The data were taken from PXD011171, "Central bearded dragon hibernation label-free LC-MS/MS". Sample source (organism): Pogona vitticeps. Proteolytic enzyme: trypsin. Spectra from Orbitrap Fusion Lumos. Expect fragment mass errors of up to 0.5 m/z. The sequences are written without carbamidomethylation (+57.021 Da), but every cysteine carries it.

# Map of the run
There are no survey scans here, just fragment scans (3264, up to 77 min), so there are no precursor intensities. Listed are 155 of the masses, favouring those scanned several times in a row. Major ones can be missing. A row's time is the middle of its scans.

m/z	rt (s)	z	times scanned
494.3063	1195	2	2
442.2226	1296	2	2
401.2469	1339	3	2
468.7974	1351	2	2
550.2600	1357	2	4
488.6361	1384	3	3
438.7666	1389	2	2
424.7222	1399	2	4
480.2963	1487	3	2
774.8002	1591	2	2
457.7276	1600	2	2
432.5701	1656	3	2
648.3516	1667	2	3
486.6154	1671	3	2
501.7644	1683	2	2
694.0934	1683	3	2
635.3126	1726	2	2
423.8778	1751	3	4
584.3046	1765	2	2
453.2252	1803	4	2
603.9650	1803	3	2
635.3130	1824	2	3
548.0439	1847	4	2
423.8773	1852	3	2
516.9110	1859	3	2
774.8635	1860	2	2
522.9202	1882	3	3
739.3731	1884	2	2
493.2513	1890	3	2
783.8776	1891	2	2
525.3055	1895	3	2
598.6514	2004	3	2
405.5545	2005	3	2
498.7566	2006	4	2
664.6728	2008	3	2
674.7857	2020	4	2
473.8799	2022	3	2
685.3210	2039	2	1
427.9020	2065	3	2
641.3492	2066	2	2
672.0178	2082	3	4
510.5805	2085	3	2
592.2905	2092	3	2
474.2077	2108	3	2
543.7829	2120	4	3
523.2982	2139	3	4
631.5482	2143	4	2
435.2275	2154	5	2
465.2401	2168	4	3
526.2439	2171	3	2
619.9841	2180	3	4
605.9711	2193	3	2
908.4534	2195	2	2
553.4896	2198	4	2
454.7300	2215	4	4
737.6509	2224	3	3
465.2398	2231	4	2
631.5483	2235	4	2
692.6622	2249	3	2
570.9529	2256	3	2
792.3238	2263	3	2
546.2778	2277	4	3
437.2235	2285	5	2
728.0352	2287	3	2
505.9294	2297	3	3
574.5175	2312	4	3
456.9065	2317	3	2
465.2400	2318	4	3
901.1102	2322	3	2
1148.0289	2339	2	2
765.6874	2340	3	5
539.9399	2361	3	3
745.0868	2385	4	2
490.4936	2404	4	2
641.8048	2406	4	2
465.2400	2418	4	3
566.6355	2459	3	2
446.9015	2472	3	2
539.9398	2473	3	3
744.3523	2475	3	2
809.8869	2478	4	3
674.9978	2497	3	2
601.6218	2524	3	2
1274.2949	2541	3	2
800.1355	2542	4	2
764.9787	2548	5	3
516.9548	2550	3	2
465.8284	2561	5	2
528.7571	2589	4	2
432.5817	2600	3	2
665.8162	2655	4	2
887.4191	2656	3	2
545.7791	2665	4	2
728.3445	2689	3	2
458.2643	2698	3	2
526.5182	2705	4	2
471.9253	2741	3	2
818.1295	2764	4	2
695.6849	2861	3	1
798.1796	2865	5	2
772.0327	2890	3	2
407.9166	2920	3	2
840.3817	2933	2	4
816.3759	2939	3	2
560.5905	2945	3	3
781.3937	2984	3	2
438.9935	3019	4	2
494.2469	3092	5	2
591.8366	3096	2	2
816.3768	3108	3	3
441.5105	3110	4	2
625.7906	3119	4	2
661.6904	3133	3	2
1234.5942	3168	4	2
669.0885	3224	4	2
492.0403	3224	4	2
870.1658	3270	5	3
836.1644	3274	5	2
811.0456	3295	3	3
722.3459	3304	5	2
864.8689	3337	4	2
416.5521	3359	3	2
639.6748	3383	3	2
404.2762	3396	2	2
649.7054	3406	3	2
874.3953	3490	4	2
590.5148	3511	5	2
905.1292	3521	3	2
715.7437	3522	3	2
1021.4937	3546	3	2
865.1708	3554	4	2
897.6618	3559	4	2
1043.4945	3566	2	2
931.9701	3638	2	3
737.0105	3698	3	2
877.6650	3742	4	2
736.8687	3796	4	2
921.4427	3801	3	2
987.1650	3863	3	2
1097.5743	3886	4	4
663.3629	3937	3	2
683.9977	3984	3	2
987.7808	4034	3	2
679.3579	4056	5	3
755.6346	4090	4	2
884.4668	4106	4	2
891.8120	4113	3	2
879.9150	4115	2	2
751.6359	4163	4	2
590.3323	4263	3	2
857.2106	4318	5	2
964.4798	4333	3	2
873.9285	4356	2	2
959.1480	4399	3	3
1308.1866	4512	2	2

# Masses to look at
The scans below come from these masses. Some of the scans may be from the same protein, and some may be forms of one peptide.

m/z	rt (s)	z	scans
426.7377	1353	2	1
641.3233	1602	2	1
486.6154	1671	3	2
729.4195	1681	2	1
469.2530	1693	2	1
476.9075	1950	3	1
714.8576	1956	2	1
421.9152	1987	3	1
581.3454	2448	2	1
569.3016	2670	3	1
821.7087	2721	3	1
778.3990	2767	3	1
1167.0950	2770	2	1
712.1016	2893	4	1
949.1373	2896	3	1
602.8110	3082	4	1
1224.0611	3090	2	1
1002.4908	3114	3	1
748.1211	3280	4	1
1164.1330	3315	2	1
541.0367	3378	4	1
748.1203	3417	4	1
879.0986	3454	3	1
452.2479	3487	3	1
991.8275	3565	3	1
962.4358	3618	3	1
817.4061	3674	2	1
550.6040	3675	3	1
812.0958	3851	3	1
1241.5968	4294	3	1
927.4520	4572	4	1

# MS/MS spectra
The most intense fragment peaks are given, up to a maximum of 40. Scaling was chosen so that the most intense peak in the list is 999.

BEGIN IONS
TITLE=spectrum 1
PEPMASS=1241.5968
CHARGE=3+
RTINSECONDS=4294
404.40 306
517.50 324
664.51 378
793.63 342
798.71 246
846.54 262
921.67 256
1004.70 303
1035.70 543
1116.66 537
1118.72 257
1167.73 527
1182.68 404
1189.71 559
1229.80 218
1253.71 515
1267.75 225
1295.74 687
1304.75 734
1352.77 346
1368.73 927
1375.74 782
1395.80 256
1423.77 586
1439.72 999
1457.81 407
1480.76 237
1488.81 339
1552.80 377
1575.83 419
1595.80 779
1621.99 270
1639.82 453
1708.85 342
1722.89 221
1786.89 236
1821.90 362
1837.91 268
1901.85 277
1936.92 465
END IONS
Proposed sequence: ASYSAPLRSAYQGAGDLLDFSLADAM(ox)NQEFLQTR
Posterior probability: 99%
From: Desmin (DES, A0A6J0THG0)
What each peak is: {"y3+": 404.40, "y4+": 517.50, "y5+": 664.51, "y6+": 793.63, "b16++": 798.71, "b8+": 846.54, "y7+": 921.67, "b10+": 1004.70, "y8+": 1035.70, "b11+": 1167.73, "y9+": 1182.68, "y10+": 1253.71, "a12+": 1267.75, "b12+": 1295.74, "b13+": 1352.77, "y11+": 1368.73, "y25++ or a14+": 1395.80, "b14+": 1423.77, "y12+": 1439.72, "b15+": 1480.76, "y13+": 1552.80, "b16+": 1595.80, "y14-H2O+ or y29++": 1621.99, "y14+": 1639.82, "b17+": 1708.85, "y15+": 1786.89, "b18+": 1821.90, "y16+": 1901.85, "b19+": 1936.92}

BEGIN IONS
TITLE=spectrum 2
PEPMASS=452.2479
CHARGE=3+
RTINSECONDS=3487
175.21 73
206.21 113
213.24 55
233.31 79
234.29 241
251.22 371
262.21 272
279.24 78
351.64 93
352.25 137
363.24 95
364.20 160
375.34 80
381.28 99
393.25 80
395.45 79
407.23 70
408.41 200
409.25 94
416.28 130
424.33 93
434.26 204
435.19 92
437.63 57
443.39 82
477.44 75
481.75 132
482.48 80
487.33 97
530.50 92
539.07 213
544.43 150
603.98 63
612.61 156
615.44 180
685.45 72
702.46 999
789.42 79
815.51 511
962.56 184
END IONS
Proposed sequence: MFNFISAQLKR
Posterior probability: 99%
From: Cytochrome c oxidase subunit NDUFA4-like (LOC110082606, A0A6J0UCI9)
What each peak is: {"y1+": 175.21, "y5+++": 206.21, "a2+": 251.22, "b2+": 279.24, "y6++": 351.64, "b3+": 393.25, "y7++": 408.41, "y3+": 416.28, "y8++": 481.75, "y9++": 539.07, "y4+": 544.43, "y10++": 612.61, "y5+": 615.44, "y6-NH3+": 685.45, "y6+": 702.46, "y7+": 815.51, "y8+": 962.56}

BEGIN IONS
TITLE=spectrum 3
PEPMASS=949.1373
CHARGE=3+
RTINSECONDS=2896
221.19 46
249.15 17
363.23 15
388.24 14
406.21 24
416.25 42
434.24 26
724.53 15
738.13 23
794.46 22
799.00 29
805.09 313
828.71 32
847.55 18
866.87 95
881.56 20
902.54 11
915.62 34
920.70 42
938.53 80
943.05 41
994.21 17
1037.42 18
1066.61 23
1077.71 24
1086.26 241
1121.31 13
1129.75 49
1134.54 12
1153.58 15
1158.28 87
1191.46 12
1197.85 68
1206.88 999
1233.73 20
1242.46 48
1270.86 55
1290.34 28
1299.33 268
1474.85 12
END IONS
Proposed sequence: TFGGAPGSPSFPRASFGASKGSSASSISSR
Posterior probability: 99%
From: Desmin (DES, A0A6J0THG0)
What each peak is: {"a2+": 221.19, "b2+": 249.15, "b4+": 363.23, "a5+": 406.21, "b5-H2O+": 416.25, "b5+": 434.24, "y8+": 794.46, "y25+++": 805.09, "y26+++": 828.71, "y28+++": 866.87, "y9+": 881.56, "y29+++": 915.62, "y19++": 920.70, "y10+": 938.53, "y11+": 1066.61, "y22++": 1086.26, "y23++": 1129.75, "y12+": 1153.58, "y24++": 1158.28, "y25-H2O++": 1197.85, "y25++": 1206.88, "y27++": 1270.86, "y28-H2O++": 1290.34, "y28++": 1299.33}

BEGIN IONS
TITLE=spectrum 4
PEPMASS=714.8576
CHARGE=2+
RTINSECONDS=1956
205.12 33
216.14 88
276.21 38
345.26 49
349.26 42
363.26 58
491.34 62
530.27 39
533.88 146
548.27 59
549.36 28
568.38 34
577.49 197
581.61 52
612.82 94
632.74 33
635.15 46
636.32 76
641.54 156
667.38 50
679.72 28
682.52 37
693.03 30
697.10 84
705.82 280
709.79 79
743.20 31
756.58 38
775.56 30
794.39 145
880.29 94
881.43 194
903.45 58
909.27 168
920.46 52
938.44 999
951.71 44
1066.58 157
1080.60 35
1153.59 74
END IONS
Compared with scan 3, the neutral mass is about 1416.69 Da lighter. The peaks in common include scan 3's y8+, y9+, y10+, y11+ and y12+.
Proposed sequence: FGASKGSSASSISSR
Posterior probability: 99%
From: Desmin (DES, A0A6J0THG0)
What each peak is: {"b2+": 205.12, "b3+": 276.21, "y3+": 349.26, "b4+": 363.26, "b5+": 491.34, "b6-H2O+": 530.27, "y11++": 533.88, "b6+": 548.27, "y12-H2O++": 568.38, "y12++": 577.49, "y13++": 612.82, "y6+": 636.32, "y14++": 641.54, "parent-H2O++": 705.82, "y8+": 794.39, "b10+": 880.29, "y9+": 881.43, "y10-H2O+": 920.46, "y10+": 938.44, "y11+": 1066.58, "b12+": 1080.60, "y12+": 1153.59}

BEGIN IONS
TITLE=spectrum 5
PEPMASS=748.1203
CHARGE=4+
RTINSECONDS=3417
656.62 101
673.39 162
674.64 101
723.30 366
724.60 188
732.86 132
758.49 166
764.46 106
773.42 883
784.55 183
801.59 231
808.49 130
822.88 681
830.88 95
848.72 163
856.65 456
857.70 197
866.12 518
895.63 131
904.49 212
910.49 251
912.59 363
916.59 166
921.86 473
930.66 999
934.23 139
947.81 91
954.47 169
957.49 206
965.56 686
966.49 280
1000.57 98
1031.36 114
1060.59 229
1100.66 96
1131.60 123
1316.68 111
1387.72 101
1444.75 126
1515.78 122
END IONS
Proposed sequence: TVTIKTIETRDGEVVSEAMQQQHEM(ox)L
Posterior probability: 85%
Other possibilities: something else (15%)
From: Desmin (DES, A0A6J0THG0)
What each peak is: {"y5+": 673.39, "y11++": 674.64, "b13++": 723.30, "y13++ or b21+++": 773.42, "y6+": 801.59, "b16-H2O++": 856.65, "b18++": 965.56, "b19++": 1031.36, "y8+": 1060.59, "y9+": 1131.60, "b13+ or y25++": 1444.75}

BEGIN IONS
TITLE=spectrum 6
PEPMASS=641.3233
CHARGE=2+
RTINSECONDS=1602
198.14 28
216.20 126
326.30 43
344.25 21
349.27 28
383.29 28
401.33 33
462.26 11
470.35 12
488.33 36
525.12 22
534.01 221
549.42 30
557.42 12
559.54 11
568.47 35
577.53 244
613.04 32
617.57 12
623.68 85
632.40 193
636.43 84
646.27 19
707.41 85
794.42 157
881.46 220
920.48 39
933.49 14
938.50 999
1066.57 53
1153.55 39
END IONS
Relative to scan 4, this peptide measures about 147.07 Da lighter. Shared peaks include scan 4's y8+, y9+, y10+, y11+, y11++, y12+, y12++ and y13++. Shifted by that mass: scan 4's b4+ to 216.20 (b3+ here), b5+ to 344.25 (b4+ here), b6+ to 401.33 (b5+ here), b12+ to 933.49 (b11+ here).
Proposed sequence: GASKGSSASSISSR
Posterior probability: 99%
From: Desmin (DES, A0A6J0THG0)
What each peak is: {"b3-H2O+": 198.14, "b3+": 216.20, "b4-H2O+": 326.30, "b4+": 344.25, "y3+": 349.27, "b5-H2O+": 383.29, "b5+": 401.33, "y4+": 462.26, "b6-H2O+": 470.35, "b6+": 488.33, "y11++": 534.01, "y5+": 549.42, "b7-H2O+": 557.42, "y12-H2O++": 568.47, "y12++": 577.53, "y13++": 613.04, "parent-H2O++": 632.40, "y6+": 636.43, "b8+": 646.27, "y7+": 707.41, "y8+": 794.42, "y9+": 881.46, "y10-H2O+": 920.48, "b11+": 933.49, "y10+": 938.50, "y11+": 1066.57, "y12+": 1153.55}

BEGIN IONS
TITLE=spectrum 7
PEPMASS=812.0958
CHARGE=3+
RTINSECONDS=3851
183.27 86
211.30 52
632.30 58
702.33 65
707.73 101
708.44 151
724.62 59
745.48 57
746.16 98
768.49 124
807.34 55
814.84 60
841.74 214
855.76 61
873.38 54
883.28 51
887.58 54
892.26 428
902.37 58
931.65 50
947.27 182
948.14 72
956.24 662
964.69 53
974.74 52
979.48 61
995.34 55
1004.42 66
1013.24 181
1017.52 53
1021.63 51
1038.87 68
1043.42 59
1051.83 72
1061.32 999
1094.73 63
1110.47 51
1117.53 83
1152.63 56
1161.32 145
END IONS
Proposed sequence: ISLPIQTFSAINFRETSPEQR
Posterior probability: 90%
From: Desmin (DES, A0A6J0THG0)
What each peak is: {"b2-H2O+": 183.27, "y10++": 632.30, "y18+++ or b13-H2O++": 707.73, "y12++": 724.62, "y14++": 841.74, "y15++": 892.26, "y16-H2O++ or y16-NH3++": 947.27, "y16++": 956.24, "y18++": 1061.32, "y19++": 1117.53, "y20++": 1161.32}

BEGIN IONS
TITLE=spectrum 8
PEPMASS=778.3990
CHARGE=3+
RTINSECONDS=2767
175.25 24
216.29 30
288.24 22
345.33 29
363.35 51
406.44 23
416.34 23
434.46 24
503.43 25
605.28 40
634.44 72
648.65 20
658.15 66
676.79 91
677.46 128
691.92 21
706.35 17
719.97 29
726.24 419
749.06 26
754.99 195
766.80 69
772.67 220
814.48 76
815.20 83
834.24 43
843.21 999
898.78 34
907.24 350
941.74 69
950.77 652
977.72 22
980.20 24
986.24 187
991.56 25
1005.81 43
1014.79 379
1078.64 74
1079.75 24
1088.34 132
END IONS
Proposed sequence: ASFGASKGSSASSISSRVYQVTR
Posterior probability: 99%
From: Desmin (DES, A0A6J0THG0)
What each peak is: {"y1+": 175.25, "b3-H2O+": 288.24, "b4+": 363.35, "b5-H2O+": 416.34, "y4+": 503.43, "y11++": 648.65, "y20+++": 676.79, "y12++": 691.92, "b8+": 706.35, "y22+++": 754.99, "parent-H2O+++": 772.67, "y15++": 814.48, "y16++": 843.21, "y17++": 907.24, "y18++": 950.77, "b20++": 980.20, "y19++": 986.24, "y8-NH3+": 991.56, "y20++": 1014.79, "y9-NH3+": 1078.64, "y9-NH3+ isotope": 1079.75, "y21++": 1088.34}

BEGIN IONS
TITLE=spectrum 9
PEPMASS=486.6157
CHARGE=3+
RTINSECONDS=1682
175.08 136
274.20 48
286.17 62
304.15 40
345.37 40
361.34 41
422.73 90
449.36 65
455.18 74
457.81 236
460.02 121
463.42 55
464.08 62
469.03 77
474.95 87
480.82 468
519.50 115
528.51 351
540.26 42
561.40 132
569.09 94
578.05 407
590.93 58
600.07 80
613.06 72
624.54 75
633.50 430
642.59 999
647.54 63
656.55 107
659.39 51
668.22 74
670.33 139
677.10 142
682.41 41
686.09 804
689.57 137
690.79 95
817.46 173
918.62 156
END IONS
Proposed sequence: SSEVHTKKTVTIK
Posterior probability: 99%
From: Desmin (DES, A0A6J0THG0)
What each peak is: {"b2+": 175.08, "b3-H2O+": 286.17, "b3+": 304.15, "y6++": 345.37, "y3+": 361.34, "b8++": 449.36, "y12+++": 457.81, "y8++": 460.02, "parent-H2O+++": 480.82, "y9-H2O++": 519.50, "y9++": 528.51, "b5+": 540.26, "y5+": 561.40, "y10-H2O++": 569.09, "y10++": 578.05, "b11-H2O++": 590.93, "b11++": 600.07, "y11-H2O++": 633.50, "y11++": 642.59, "b12-H2O++": 647.54, "b12++": 656.55, "y12-H2O++": 677.10, "y12++": 686.09, "y6+": 689.57, "y7+": 817.46, "y8+": 918.62}

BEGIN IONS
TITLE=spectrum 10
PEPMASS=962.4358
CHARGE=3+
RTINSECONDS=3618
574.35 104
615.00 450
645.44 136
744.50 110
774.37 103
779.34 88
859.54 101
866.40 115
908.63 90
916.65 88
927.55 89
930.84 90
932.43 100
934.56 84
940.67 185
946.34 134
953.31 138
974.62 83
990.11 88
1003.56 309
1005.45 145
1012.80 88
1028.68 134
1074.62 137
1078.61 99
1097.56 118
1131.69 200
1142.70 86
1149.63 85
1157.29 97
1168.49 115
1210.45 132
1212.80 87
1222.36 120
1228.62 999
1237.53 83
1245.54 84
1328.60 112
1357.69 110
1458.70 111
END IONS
Proposed sequence: MTEAPLMCAYCVTEPGAGSDVAGIQTR
Posterior probability: 99%
From: Medium-chain specific acyl-CoA dehydrogenase, mitochondrial (ACADM, A0A6J0TTM5)
What each peak is: {"y5+": 574.35, "y13++": 615.00, "y6+": 645.44, "y7+": 744.50, "b7+": 774.37, "y16++": 779.34, "y8+": 859.54, "b8+": 934.56, "y10+": 1003.56, "b9+": 1005.45, "y11+": 1074.62, "y12+": 1131.69, "b10+": 1168.49, "y13+": 1228.62, "b11+": 1328.60, "y14+": 1357.69, "y15+": 1458.70}

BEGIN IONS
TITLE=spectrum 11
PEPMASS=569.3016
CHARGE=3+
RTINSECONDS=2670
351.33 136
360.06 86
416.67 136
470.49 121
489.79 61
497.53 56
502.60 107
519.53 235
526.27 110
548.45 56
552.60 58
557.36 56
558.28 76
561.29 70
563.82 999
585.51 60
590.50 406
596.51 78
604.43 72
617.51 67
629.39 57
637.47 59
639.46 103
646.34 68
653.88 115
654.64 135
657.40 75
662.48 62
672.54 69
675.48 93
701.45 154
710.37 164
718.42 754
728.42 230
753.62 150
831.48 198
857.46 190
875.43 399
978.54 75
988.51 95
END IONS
Proposed sequence: EAAKDAAAFIQASKER
Posterior probability: 99%
From: ATP synthase subunit d, mitochondrial (ATP5PD, A0A6J0UPL3)
What each peak is: {"y8++": 489.79, "y14+++": 502.60, "b12-H2O++": 585.51, "y5+": 590.50, "y11++": 596.51, "y12++": 653.88, "b7+": 657.40, "y6-NH3+": 701.45, "b8-H2O+": 710.37, "y6+": 718.42, "b8+": 728.42, "y14++": 753.62, "y7+": 831.48, "b9-H2O+": 857.46, "b9+": 875.43, "y8+": 978.54, "b10+": 988.51}

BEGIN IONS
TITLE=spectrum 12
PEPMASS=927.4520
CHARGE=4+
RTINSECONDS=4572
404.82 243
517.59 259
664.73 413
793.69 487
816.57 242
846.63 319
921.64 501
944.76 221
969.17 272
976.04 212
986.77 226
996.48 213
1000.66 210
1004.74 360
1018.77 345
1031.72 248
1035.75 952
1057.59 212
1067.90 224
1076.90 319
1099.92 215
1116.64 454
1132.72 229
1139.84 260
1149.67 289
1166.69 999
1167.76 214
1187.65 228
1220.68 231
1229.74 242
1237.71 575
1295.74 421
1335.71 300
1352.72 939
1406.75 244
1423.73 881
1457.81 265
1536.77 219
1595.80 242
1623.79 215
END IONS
Compared with scan 1, the neutral mass is about 15.99 Da lighter. The peaks in common include that scan's b8+, b10+, b12+, y4+, y5+, y6+, y7+ and y8+. Moved by the same mass: that scan's y9+ to 1166.69, y10+ to 1237.71, y13+ to 1536.77, y14+ to 1623.79.
Proposed sequence: ASYSAPLRSAYQGAGDLLDFSLADAMNQEFLQTR
Posterior probability: 99%
From: Desmin (DES, A0A6J0THG0)
What each peak is: {"y4+": 517.59, "y5+": 664.73, "y6+": 793.69, "b8+": 846.63, "y7+": 921.64, "b19++": 969.17, "b10-H2O+": 986.77, "b10+": 1004.74, "y8+": 1035.75, "y29+++": 1076.90, "b11-H2O+ or y9-NH3+": 1149.67, "y9+": 1166.69, "y10-NH3+": 1220.68, "y10+": 1237.71, "b12+": 1295.74, "b13-NH3+ or y11-NH3+": 1335.71, "y11+ or b13+": 1352.72, "b14-NH3+ or y12-NH3+": 1406.75, "y12+ or b14+": 1423.73, "b28++": 1457.81, "y13+": 1536.77, "b16+ or b30++": 1595.80, "y14+": 1623.79}

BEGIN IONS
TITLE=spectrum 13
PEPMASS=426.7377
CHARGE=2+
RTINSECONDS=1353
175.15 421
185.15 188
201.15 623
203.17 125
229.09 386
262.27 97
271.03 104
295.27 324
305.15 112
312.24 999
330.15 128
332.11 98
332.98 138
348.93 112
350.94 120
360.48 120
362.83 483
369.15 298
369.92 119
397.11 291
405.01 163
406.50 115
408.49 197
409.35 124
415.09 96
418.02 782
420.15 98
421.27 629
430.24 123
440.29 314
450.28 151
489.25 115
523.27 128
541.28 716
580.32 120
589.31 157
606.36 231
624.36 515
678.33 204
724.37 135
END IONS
Proposed sequence: (pyro)-QSLTKHR
Posterior probability: 50%
Other possibilities: something else (50%)
From: Uncharacterized protein (LOC110070724, A0ABM5FGL8), if the peptide is right
What each peak is: {"y1+": 175.15, "y2+": 312.24, "parent-H2O++": 418.02, "y3+": 440.29, "b5-H2O+": 523.27, "y4+ or b5+": 541.28, "b6+": 678.33}

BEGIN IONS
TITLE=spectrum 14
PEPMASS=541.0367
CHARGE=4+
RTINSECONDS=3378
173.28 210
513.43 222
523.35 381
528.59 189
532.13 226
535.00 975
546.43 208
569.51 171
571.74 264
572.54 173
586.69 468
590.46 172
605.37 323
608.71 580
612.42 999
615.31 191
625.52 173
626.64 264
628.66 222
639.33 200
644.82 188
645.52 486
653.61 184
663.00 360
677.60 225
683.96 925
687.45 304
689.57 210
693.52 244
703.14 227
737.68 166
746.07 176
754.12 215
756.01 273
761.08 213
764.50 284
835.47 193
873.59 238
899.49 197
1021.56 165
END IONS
Proposed sequence: IDVQEREAAKDAAAFIQASK
Posterior probability: 90%
From: ATP synthase subunit d, mitochondrial (ATP5PD, A0A6J0UPL3)
What each peak is: {"y5+": 546.43, "y16+++": 569.51, "y17+++": 612.42, "b11++": 628.66, "y6+": 693.52, "y7+": 764.50, "y8+": 835.47, "y10+": 1021.56}

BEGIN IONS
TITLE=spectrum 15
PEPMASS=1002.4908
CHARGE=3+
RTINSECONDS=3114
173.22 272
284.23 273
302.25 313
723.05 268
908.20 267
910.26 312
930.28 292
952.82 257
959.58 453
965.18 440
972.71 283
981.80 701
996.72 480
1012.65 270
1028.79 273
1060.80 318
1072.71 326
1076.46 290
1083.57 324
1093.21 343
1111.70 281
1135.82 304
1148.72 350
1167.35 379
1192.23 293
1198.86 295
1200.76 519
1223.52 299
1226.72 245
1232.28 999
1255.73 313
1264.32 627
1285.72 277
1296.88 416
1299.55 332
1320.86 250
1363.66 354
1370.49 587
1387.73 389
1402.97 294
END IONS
Proposed sequence: TVTIKTIETRDGEVVSEAM(ox)QQQHEM(ox)L
Posterior probability: 90%
From: Desmin (DES, A0A6J0THG0)
What each peak is: {"a2+": 173.22, "b3-H2O+": 284.23, "b3+": 302.25, "b13++": 723.05, "b17++": 930.28, "parent-H2O+++": 996.72, "y18++": 1060.80, "y8+": 1076.46, "b21++": 1167.35, "y21-NH3++ or y21-H2O++": 1223.52, "y21++": 1232.28, "b23++": 1299.55, "y11+": 1363.66, "y24++": 1402.97}

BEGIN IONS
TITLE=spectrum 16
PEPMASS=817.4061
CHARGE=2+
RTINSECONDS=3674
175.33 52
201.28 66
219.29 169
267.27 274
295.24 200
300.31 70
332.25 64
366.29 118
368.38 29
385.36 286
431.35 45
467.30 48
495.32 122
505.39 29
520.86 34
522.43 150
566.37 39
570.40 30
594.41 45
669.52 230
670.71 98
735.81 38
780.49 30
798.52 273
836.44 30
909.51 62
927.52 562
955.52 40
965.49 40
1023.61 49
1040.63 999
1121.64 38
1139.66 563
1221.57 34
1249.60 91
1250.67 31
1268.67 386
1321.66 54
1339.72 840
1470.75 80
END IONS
Proposed sequence: YMAEVLEEFHPIR
Posterior probability: 99%
From: NADH dehydrogenase [ubiquinone] 1 subunit C2 (NDUFC2, A0A6J0V4Y8)
What each peak is: {"y1+": 175.33, "a2+": 267.27, "b2+": 295.24, "b3+": 366.29, "y3-NH3+": 368.38, "y3+": 385.36, "a4+": 467.30, "b4+": 495.32, "y4-NH3+": 505.39, "y8++": 520.86, "y4+": 522.43, "a5+": 566.37, "y9++": 570.40, "b5+": 594.41, "y5+": 669.52, "y5+ isotope": 670.71, "y12++": 735.81, "y6-H2O+": 780.49, "y6+": 798.52, "b7+": 836.44, "y7-H2O+": 909.51, "y7+": 927.52, "b8+": 965.49, "y8-NH3+": 1023.61, "y8+": 1040.63, "y9-H2O+": 1121.64, "y9+": 1139.66, "a10+": 1221.57, "b10+": 1249.60, "y10+": 1268.67, "y11-H2O+": 1321.66, "y11+": 1339.72, "y12+": 1470.75}

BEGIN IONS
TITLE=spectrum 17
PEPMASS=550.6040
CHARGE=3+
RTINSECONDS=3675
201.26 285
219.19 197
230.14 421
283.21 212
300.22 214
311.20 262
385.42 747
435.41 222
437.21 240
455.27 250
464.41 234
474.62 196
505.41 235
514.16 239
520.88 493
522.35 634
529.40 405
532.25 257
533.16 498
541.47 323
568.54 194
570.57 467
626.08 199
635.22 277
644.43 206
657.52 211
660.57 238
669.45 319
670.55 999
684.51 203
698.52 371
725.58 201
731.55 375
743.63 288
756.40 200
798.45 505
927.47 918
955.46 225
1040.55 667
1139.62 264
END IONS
Against scan 16, the neutral mass is about 15.99 Da heavier. The peaks in common include that scan's y4+, y5+, y6+, y7+, y8+, y8++, y9+ and y9++. Shifted by that mass: scan 16's b2+ to 311.20.
Proposed sequence: YM(ox)AEVLEEFHPIR
Posterior probability: 99%
From: NADH dehydrogenase [ubiquinone] 1 subunit C2 (NDUFC2, A0A6J0V4Y8)
What each peak is: {"a2+": 283.21, "b2+": 311.20, "y3+": 385.42, "y7-H2O++": 455.27, "y7++": 464.41, "y4-NH3+": 505.41, "y8++": 520.88, "y4+": 522.35, "y9++": 570.57, "y10-H2O++": 626.08, "y10++": 635.22, "y5+": 669.45, "y11++": 670.55, "y6+": 798.45, "y7+": 927.47, "y8+": 1040.55, "y9+": 1139.62}

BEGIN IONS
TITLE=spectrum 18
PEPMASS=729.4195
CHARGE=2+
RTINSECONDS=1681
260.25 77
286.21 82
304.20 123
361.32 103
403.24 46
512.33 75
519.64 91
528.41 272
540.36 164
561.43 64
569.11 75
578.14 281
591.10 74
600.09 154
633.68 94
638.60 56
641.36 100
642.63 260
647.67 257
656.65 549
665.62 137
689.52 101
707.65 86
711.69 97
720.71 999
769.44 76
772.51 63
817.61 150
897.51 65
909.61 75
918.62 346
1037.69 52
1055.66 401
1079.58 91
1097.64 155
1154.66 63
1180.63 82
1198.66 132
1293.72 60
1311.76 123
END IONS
The same neutral mass as scan 9, in a different charge state and at about the same time. The peaks in common include scan 9's y3+, y5+, y6+, y7+, y8+, y9++, y10++ and y11++.
Proposed sequence: SSEVHTKKTVTIK
Posterior probability: 99%
From: Desmin (DES, A0A6J0THG0)
What each peak is: {"y2+": 260.25, "b3-H2O+": 286.21, "b3+": 304.20, "y3+": 361.32, "b4+": 403.24, "a5+": 512.33, "y9++": 528.41, "b5+": 540.36, "y5+": 561.43, "y10-H2O++": 569.11, "y10++": 578.14, "b11++": 600.09, "y11-H2O++": 633.68, "b6+": 641.36, "y11++": 642.63, "b12++": 656.65, "y6+": 689.52, "parent-H2O++": 720.71, "b7+": 769.44, "y7+": 817.61, "b8+": 897.51, "y8+": 918.62, "y9-H2O+": 1037.69, "y9+": 1055.66, "b10-H2O+": 1079.58, "b10+": 1097.64, "y10+": 1154.66, "b11-H2O+": 1180.63, "b11+": 1198.66, "b12-H2O+": 1293.72, "b12+": 1311.76}

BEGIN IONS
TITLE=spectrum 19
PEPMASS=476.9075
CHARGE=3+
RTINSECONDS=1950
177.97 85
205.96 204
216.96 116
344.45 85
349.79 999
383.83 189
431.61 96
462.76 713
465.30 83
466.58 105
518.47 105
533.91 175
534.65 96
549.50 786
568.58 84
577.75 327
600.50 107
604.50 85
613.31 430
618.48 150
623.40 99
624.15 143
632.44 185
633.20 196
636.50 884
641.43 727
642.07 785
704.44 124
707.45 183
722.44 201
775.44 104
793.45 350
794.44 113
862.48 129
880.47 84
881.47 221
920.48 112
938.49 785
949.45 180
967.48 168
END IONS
The same neutral mass as scan 4, at another charge and at about the same time. Recurring here: that scan's b10+, y6+, y9+, y10+, y11++, y12++ and y14++.
Proposed sequence: FGASKGSSASSISSR
Posterior probability: 99%
From: Desmin (DES, A0A6J0THG0)
What each peak is: {"y11++": 533.91, "y5+": 549.50, "y12++": 577.75, "y14-H2O++": 632.44, "y6+": 636.50, "y14++": 641.43, "b8-H2O+": 704.44, "y7+": 707.45, "b8+": 722.44, "b9-H2O+": 775.44, "b9+": 793.45, "b10-H2O+": 862.48, "b10+": 880.47, "y9+": 881.47, "y10-H2O+": 920.48, "y10+": 938.49, "b11+": 967.48}

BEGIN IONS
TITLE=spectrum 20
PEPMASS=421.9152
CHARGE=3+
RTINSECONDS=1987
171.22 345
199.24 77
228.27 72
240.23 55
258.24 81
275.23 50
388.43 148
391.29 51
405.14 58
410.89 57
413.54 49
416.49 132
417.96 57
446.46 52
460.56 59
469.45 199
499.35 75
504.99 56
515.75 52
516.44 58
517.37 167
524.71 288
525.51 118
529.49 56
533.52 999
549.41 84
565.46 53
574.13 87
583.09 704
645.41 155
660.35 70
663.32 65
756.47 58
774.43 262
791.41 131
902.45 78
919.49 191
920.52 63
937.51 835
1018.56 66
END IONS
Proposed sequence: VVKYEKELQK
Posterior probability: 99%
From: ATP synthase subunit d, mitochondrial (ATP5PD, A0A6J0UPL3)
What each peak is: {"a2+": 171.22, "b2+": 199.24, "y2-NH3+": 258.24, "y2+": 275.23, "y7++": 469.45, "y4-H2O+": 499.35, "y4+": 517.37, "y8++": 533.52, "y9-H2O++": 574.13, "y9++": 583.09, "y5+": 645.41, "y6-H2O+": 756.47, "y6+": 774.43, "y7-H2O+": 919.49, "y7+": 937.51}

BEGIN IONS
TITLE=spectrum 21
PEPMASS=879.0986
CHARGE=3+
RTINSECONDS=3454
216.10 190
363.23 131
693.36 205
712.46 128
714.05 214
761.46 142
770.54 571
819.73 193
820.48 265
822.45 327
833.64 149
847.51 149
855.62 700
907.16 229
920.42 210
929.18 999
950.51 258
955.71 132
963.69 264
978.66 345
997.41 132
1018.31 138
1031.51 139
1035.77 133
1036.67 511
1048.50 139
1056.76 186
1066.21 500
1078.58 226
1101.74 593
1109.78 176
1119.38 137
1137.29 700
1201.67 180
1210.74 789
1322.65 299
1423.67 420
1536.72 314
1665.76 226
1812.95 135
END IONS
Proposed sequence: SKFAAGFNFELTDEQKEFQATAR
Posterior probability: 99%
From: Medium-chain specific acyl-CoA dehydrogenase, mitochondrial (ACADM, A0A6J0TTM5)
What each peak is: {"b2+": 216.10, "b3+": 363.23, "y6+": 693.36, "y12++": 712.46, "b14-H2O++": 770.54, "y7+": 822.45, "y14++": 833.64, "y15++": 907.16, "y8+": 950.51, "b18-H2O++": 1036.67, "y18++": 1066.21, "y9+": 1078.58, "y19++": 1101.74, "b19++": 1109.78, "y20++": 1137.29, "y21-H2O++": 1201.67, "y21++": 1210.74, "y11+": 1322.65, "y12+": 1423.67, "y13+": 1536.72, "y14+": 1665.76, "y15+": 1812.95}

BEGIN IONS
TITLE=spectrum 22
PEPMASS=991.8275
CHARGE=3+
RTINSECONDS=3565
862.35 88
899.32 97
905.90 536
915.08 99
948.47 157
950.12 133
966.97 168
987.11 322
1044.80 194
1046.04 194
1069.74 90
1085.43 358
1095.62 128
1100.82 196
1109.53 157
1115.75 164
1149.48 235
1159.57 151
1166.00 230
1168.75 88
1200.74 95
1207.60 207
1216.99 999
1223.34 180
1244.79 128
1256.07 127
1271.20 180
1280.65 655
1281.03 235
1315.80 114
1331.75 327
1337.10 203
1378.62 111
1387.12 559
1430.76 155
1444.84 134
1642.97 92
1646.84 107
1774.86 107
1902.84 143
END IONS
Proposed sequence: TVTIKTIETRDGEVVSEAMQQQHEML
Posterior probability: 99%
From: Desmin (DES, A0A6J0THG0)
What each peak is: {"b25+++": 948.47, "y18++ or y8+": 1044.80, "y9+": 1115.75, "b21++": 1159.57, "y20++": 1166.00, "b22++": 1223.34, "y10+": 1244.79, "y22-H2O++": 1271.20, "b12+": 1315.80, "y11+": 1331.75, "y23++": 1337.10, "y24++": 1387.12, "y12+": 1430.76, "b13+": 1444.84, "b15+": 1642.97}

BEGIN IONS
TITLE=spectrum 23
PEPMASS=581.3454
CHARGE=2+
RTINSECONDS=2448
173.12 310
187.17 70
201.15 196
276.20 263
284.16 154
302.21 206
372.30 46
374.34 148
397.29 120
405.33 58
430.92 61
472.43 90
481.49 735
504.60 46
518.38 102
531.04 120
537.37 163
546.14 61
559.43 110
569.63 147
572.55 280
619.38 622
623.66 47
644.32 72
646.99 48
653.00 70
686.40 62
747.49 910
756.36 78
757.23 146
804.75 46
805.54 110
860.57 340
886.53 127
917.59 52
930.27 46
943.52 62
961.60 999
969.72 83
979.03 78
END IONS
Proposed sequence: TVTIKTIETR
Posterior probability: 99%
From: Desmin (DES, A0A6J0THG0)
What each peak is: {"a2+": 173.12, "b2+": 201.15, "y2+": 276.20, "b3-H2O+": 284.16, "b3+": 302.21, "y6++": 374.34, "b4-H2O+": 397.29, "y3+": 405.33, "y7++": 430.92, "y8-H2O++": 472.43, "y8++": 481.49, "y4+": 518.38, "y9++": 531.04, "parent-H2O++": 572.55, "y5+": 619.38, "b6+": 644.32, "y6+": 747.49, "y7+": 860.57, "b8+": 886.53, "y8-H2O+": 943.52, "y8+": 961.60, "b9-H2O+": 969.72}

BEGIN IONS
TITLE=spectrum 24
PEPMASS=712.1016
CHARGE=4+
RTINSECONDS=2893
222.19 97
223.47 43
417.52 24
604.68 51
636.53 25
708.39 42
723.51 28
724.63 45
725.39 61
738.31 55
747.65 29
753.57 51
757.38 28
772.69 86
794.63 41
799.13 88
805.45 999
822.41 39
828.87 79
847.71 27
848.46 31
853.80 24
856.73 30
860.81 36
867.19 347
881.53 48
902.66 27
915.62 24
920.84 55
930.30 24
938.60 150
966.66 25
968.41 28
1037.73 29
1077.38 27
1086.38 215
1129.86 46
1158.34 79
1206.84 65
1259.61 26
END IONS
The same neutral mass as scan 3, at another charge and at about the same time. The peaks in common include that scan's y8+, y9+, y10+, y22++, y23++ and y24++.
Proposed sequence: TFGGAPGSPSFPRASFGASKGSSASSISSR
Posterior probability: 90%
From: Desmin (DES, A0A6J0THG0)
What each peak is: {"y6+": 636.53, "b9+ or y24+++": 772.69, "y8+": 794.63, "y25-H2O+++": 799.13, "y9+": 881.53, "y10+": 938.60, "y21++": 1037.73, "y22++": 1086.38, "y23++": 1129.86, "y24++": 1158.34, "b13+": 1259.61}

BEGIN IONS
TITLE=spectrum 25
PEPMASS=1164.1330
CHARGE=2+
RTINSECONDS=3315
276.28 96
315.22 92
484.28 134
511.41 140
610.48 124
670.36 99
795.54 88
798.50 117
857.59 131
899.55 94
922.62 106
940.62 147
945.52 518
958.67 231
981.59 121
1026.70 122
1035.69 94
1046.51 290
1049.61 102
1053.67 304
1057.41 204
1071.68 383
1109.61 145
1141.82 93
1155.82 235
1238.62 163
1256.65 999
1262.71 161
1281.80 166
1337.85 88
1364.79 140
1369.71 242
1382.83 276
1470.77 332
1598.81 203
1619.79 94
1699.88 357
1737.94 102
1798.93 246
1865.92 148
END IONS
Proposed sequence: TIGTGVVTKTLPITPEEQWKE
Posterior probability: 99%
From: Elongation factor Tu (TUFM, A0ABM5GSM8)
What each peak is: {"y2+": 276.28, "b6-H2O+": 511.41, "b7-H2O+": 610.48, "b9+": 857.59, "b10-H2O+": 940.62, "y7+": 945.52, "b10+": 958.67, "b19++": 1026.70, "y8+": 1046.51, "b11-H2O+": 1053.67, "y19++": 1057.41, "b11+": 1071.68, "y10-H2O+": 1238.62, "y10+": 1256.65, "b13+": 1281.80, "b14-H2O+": 1364.79, "y11+": 1369.71, "b14+": 1382.83, "y12+": 1470.77, "y13+": 1598.81, "y14+": 1699.88, "b17+": 1737.94, "y15+": 1798.93, "b18+": 1865.92}

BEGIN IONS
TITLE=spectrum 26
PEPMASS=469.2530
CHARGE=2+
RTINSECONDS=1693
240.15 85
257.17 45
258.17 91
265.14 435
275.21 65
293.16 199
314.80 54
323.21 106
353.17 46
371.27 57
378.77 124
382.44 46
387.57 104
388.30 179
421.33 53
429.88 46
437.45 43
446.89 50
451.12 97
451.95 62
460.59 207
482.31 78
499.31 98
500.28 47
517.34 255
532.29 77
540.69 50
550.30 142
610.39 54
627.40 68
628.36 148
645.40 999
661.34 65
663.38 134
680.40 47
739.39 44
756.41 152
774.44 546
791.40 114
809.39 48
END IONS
Against scan 20, this peptide measures about 326.23 Da lighter. Shared peaks include that scan's y4+, y5+ and y6+.
Proposed sequence: YEKELQK
Posterior probability: 98%
From: ATP synthase subunit d, mitochondrial (ATP5PD, A0A6J0UPL3)
What each peak is: {"y2-H2O+": 257.17, "y2-NH3+": 258.17, "a2+": 265.14, "b2+": 293.16, "y5++ or b5-H2O++": 323.21, "y3-NH3+": 371.27, "y6-H2O++": 378.77, "y3+": 388.30, "b3+": 421.33, "parent-H2O++": 460.59, "y4-H2O+": 499.31, "y4+": 517.34, "b4-H2O+": 532.29, "b4+": 550.30, "y5-H2O+": 627.40, "y5-NH3+": 628.36, "y5+": 645.40, "b5+": 663.38, "y6-H2O+": 756.41, "y6+": 774.44, "b6+": 791.40}

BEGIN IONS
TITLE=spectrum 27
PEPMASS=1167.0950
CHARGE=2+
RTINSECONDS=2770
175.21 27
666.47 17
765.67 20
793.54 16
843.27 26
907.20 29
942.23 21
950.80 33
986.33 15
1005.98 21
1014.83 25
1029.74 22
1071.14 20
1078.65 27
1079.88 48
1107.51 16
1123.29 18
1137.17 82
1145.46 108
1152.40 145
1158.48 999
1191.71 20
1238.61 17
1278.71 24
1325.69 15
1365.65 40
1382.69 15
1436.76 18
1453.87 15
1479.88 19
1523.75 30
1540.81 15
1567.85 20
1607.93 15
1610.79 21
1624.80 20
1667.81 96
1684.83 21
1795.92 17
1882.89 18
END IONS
The same neutral mass as scan 8, at another charge and at about the same time. The peaks in common include that scan's y1+, y16++, y18++ and y20++.
Proposed sequence: ASFGASKGSSASSISSRVYQVTR
Posterior probability: 99%
From: Desmin (DES, A0A6J0THG0)
What each peak is: {"y1+": 175.21, "y5+": 666.47, "y16++": 843.27, "y18++": 950.80, "y20++": 1014.83, "b21++": 1029.74, "y9-NH3+": 1078.65, "b13-H2O+": 1107.51, "parent-H2O++": 1158.48, "b14+": 1238.61, "y11-NH3+": 1278.71, "b15+": 1325.69, "y12-NH3+": 1365.65, "y14-NH3+": 1523.75, "y15-NH3+": 1610.79, "b18+": 1667.81, "y16+": 1684.83}

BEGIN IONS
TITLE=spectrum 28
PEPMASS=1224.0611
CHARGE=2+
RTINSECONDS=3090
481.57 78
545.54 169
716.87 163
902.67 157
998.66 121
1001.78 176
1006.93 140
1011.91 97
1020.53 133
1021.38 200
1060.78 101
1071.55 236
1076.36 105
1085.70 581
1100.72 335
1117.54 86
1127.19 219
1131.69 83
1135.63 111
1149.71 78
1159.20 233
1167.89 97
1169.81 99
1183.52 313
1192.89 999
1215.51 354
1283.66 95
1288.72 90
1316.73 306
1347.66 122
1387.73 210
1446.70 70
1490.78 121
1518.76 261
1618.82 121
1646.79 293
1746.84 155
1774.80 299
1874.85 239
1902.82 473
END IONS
Proposed sequence: TIETRDGEVVSEAMQQQHEM(ox)L
Posterior probability: 99%
From: Desmin (DES, A0A6J0THG0)
What each peak is: {"y4+": 545.54, "b8+": 902.67, "b9+": 1001.78, "b18++": 1020.53, "y8+": 1060.78, "b10+": 1100.72, "y9+": 1131.69, "b20-H2O++": 1149.71, "b11-H2O+": 1169.81, "parent-H2O++": 1215.51, "a12+": 1288.72, "b12+": 1316.73, "y11+": 1347.66, "b13+": 1387.73, "y12+": 1446.70, "a14+": 1490.78, "b14+": 1518.76, "a15+": 1618.82, "b15+": 1646.79, "a16+": 1746.84, "b16+": 1774.80, "b17+": 1902.82}

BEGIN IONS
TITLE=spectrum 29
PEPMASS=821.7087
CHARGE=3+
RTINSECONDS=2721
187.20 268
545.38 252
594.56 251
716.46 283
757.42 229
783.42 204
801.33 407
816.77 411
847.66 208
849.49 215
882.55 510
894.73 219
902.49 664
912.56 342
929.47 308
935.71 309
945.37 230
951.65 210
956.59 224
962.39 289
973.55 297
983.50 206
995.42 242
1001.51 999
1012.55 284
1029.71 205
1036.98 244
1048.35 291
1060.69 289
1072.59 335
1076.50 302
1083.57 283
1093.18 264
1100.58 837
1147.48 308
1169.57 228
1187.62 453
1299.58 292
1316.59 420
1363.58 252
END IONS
Relative to scan 28, the neutral mass is about 16.00 Da heavier. Recurring here: scan 28's b8+, b9+, b10+, b12+ and y4+. Moved by the same mass: scan 28's y8+ to 1076.50, y9+ to 1147.48, y11+ to 1363.58.
Proposed sequence: TIETRDGEVVSEAM(ox)QQQHEM(ox)L
Posterior probability: 99%
From: Desmin (DES, A0A6J0THG0)
What each peak is: {"a2+": 187.20, "y4+": 545.38, "b11++": 594.56, "b6+": 716.46, "y6-H2O+": 783.42, "y6+": 801.33, "b8+": 902.49, "y7+": 929.47, "a9+": 973.55, "b9-H2O+": 983.50, "b9+": 1001.51, "y18++": 1060.69, "y8+": 1076.50, "b10-NH3+": 1083.57, "b19++": 1093.18, "b10+": 1100.58, "y9+": 1147.48, "b11-H2O+": 1169.57, "b11+": 1187.62, "b12+": 1316.59, "y11+": 1363.58}

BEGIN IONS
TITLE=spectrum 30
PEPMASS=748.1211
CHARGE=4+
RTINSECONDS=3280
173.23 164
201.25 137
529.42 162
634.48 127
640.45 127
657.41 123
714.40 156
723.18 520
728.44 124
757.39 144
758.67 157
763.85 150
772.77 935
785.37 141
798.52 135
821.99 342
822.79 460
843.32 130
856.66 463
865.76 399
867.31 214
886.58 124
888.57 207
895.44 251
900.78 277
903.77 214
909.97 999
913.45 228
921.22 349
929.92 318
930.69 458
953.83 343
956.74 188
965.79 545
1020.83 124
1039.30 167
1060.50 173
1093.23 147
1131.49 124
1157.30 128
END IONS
The same precursor as scan 5, but 2 min earlier. A modification may sit on another residue here, which would move the fragments between the two sites. Recurring here: that scan's b13++, b18++, y8+ and y9+.
Proposed sequence: TVTIKTIETRDGEVVSEAM(ox)QQQHEML
Posterior probability: 98%
From: Desmin (DES, A0A6J0THG0)
What each peak is: {"a2+": 173.23, "b2+": 201.25, "y4+": 529.42, "y5-NH3+": 640.45, "y5+": 657.41, "b13++": 723.18, "b7+": 757.39, "b14++": 772.77, "y6+": 785.37, "b15++": 821.99, "b16-H2O++": 856.66, "b16++": 865.76, "b8+": 886.58, "y7-H2O+": 895.44, "b24+++": 909.97, "y7+": 913.45, "b17-H2O++": 921.22, "b17++": 929.92, "b25+++": 953.83, "b18-H2O++": 956.74, "b18++": 965.79, "b19++": 1039.30, "y8+": 1060.50, "y9+": 1131.49}

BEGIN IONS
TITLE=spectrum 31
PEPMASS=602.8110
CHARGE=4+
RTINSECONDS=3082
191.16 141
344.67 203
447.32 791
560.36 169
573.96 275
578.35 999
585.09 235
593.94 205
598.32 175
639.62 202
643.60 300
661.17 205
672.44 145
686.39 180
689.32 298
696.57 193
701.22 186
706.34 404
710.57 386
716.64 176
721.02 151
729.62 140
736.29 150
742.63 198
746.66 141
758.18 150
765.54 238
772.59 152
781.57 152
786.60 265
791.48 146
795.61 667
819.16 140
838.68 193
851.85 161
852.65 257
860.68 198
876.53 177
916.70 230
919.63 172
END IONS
Proposed sequence: AFSEDKLKEGQSVIGLQMGTNR
Posterior probability: 90%
From: Transgelin (TAGLN2, A0A6J0UBH2)
What each peak is: {"a2+": 191.16, "y4+": 447.32, "y5-H2O+": 560.36, "y5+": 578.35, "y12-H2O++": 643.60, "b12++": 661.17, "y6-NH3+": 689.32, "y6+": 706.34, "b13++": 710.57, "b14-H2O++": 758.18, "b15-H2O++": 786.60, "b7+": 791.48, "b15++": 795.61, "y8+": 876.53, "b8+": 919.63}

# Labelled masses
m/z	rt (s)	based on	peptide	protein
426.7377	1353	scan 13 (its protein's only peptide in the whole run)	(pyro)-QSLTKHR (uncertain)	Uncharacterized protein (A0ABM5FGL8), if the peptide is right (rests on one peptide)
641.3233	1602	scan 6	GASKGSSASSISSR	DES
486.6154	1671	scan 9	SSEVHTKKTVTIK	DES
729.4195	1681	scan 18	SSEVHTKKTVTIK	DES
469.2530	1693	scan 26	YEKELQK	ATP5PD
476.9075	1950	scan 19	FGASKGSSASSISSR	DES
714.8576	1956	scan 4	FGASKGSSASSISSR	DES
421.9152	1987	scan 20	VVKYEKELQK	ATP5PD
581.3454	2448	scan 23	TVTIKTIETR	DES
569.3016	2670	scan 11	EAAKDAAAFIQASKER	ATP5PD
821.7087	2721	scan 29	TIETRDGEVVSEAM(ox)QQQHEM(ox)L	DES
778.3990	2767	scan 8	ASFGASKGSSASSISSRVYQVTR	DES
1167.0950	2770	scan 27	ASFGASKGSSASSISSRVYQVTR	DES
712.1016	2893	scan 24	TFGGAPGSPSFPRASFGASKGSSASSISSR	DES
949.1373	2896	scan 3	TFGGAPGSPSFPRASFGASKGSSASSISSR	DES
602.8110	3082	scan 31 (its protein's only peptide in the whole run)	AFSEDKLKEGQSVIGLQMGTNR	TAGLN2 (rests on one peptide)
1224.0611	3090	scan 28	TIETRDGEVVSEAMQQQHEM(ox)L	DES
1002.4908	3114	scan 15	TVTIKTIETRDGEVVSEAM(ox)QQQHEM(ox)L	DES
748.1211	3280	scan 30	TVTIKTIETRDGEVVSEAM(ox)QQQHEML	DES
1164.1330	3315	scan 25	TIGTGVVTKTLPITPEEQWKE	TUFM
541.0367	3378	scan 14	IDVQEREAAKDAAAFIQASK	ATP5PD
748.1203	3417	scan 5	TVTIKTIETRDGEVVSEAMQQQHEM(ox)L	DES
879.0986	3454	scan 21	SKFAAGFNFELTDEQKEFQATAR	ACADM
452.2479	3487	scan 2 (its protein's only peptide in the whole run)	MFNFISAQLKR	Cytochrome c oxidase subunit NDUFA4-like (A0A6J0UCI9) (rests on one peptide)
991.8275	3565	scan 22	TVTIKTIETRDGEVVSEAMQQQHEML	DES
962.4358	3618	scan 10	MTEAPLMCAYCVTEPGAGSDVAGIQTR	ACADM
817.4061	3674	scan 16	YMAEVLEEFHPIR	NDUFC2
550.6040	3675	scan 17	YM(ox)AEVLEEFHPIR	NDUFC2
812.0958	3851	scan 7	ISLPIQTFSAINFRETSPEQR	DES
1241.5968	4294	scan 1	ASYSAPLRSAYQGAGDLLDFSLADAM(ox)NQEFLQTR	DES
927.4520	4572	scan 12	ASYSAPLRSAYQGAGDLLDFSLADAMNQEFLQTR	DES

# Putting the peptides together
- Scans 1, 3, 4, 5, 6, 7, 8, 9, 12, 15, 18, 19, 22, 23, 24, 27, 28, 29 and 30: 10 peptides of Desmin (DES, A0A6J0THG0). These scans cover residues 17-52, 64-97 and 408-462 of its 462 residues.
- Scans 10 and 21: 2 peptides of Medium-chain specific acyl-CoA dehydrogenase, mitochondrial (ACADM, A0A6J0TTM5). These scans cover residues 32-54 and 150-176 of its 422 residues.
- Scans 11, 14, 20 and 26: 4 peptides of ATP synthase subunit d, mitochondrial (ATP5PD, A0A6J0UPL3). These scans cover residues 90-121 of its 161 residues.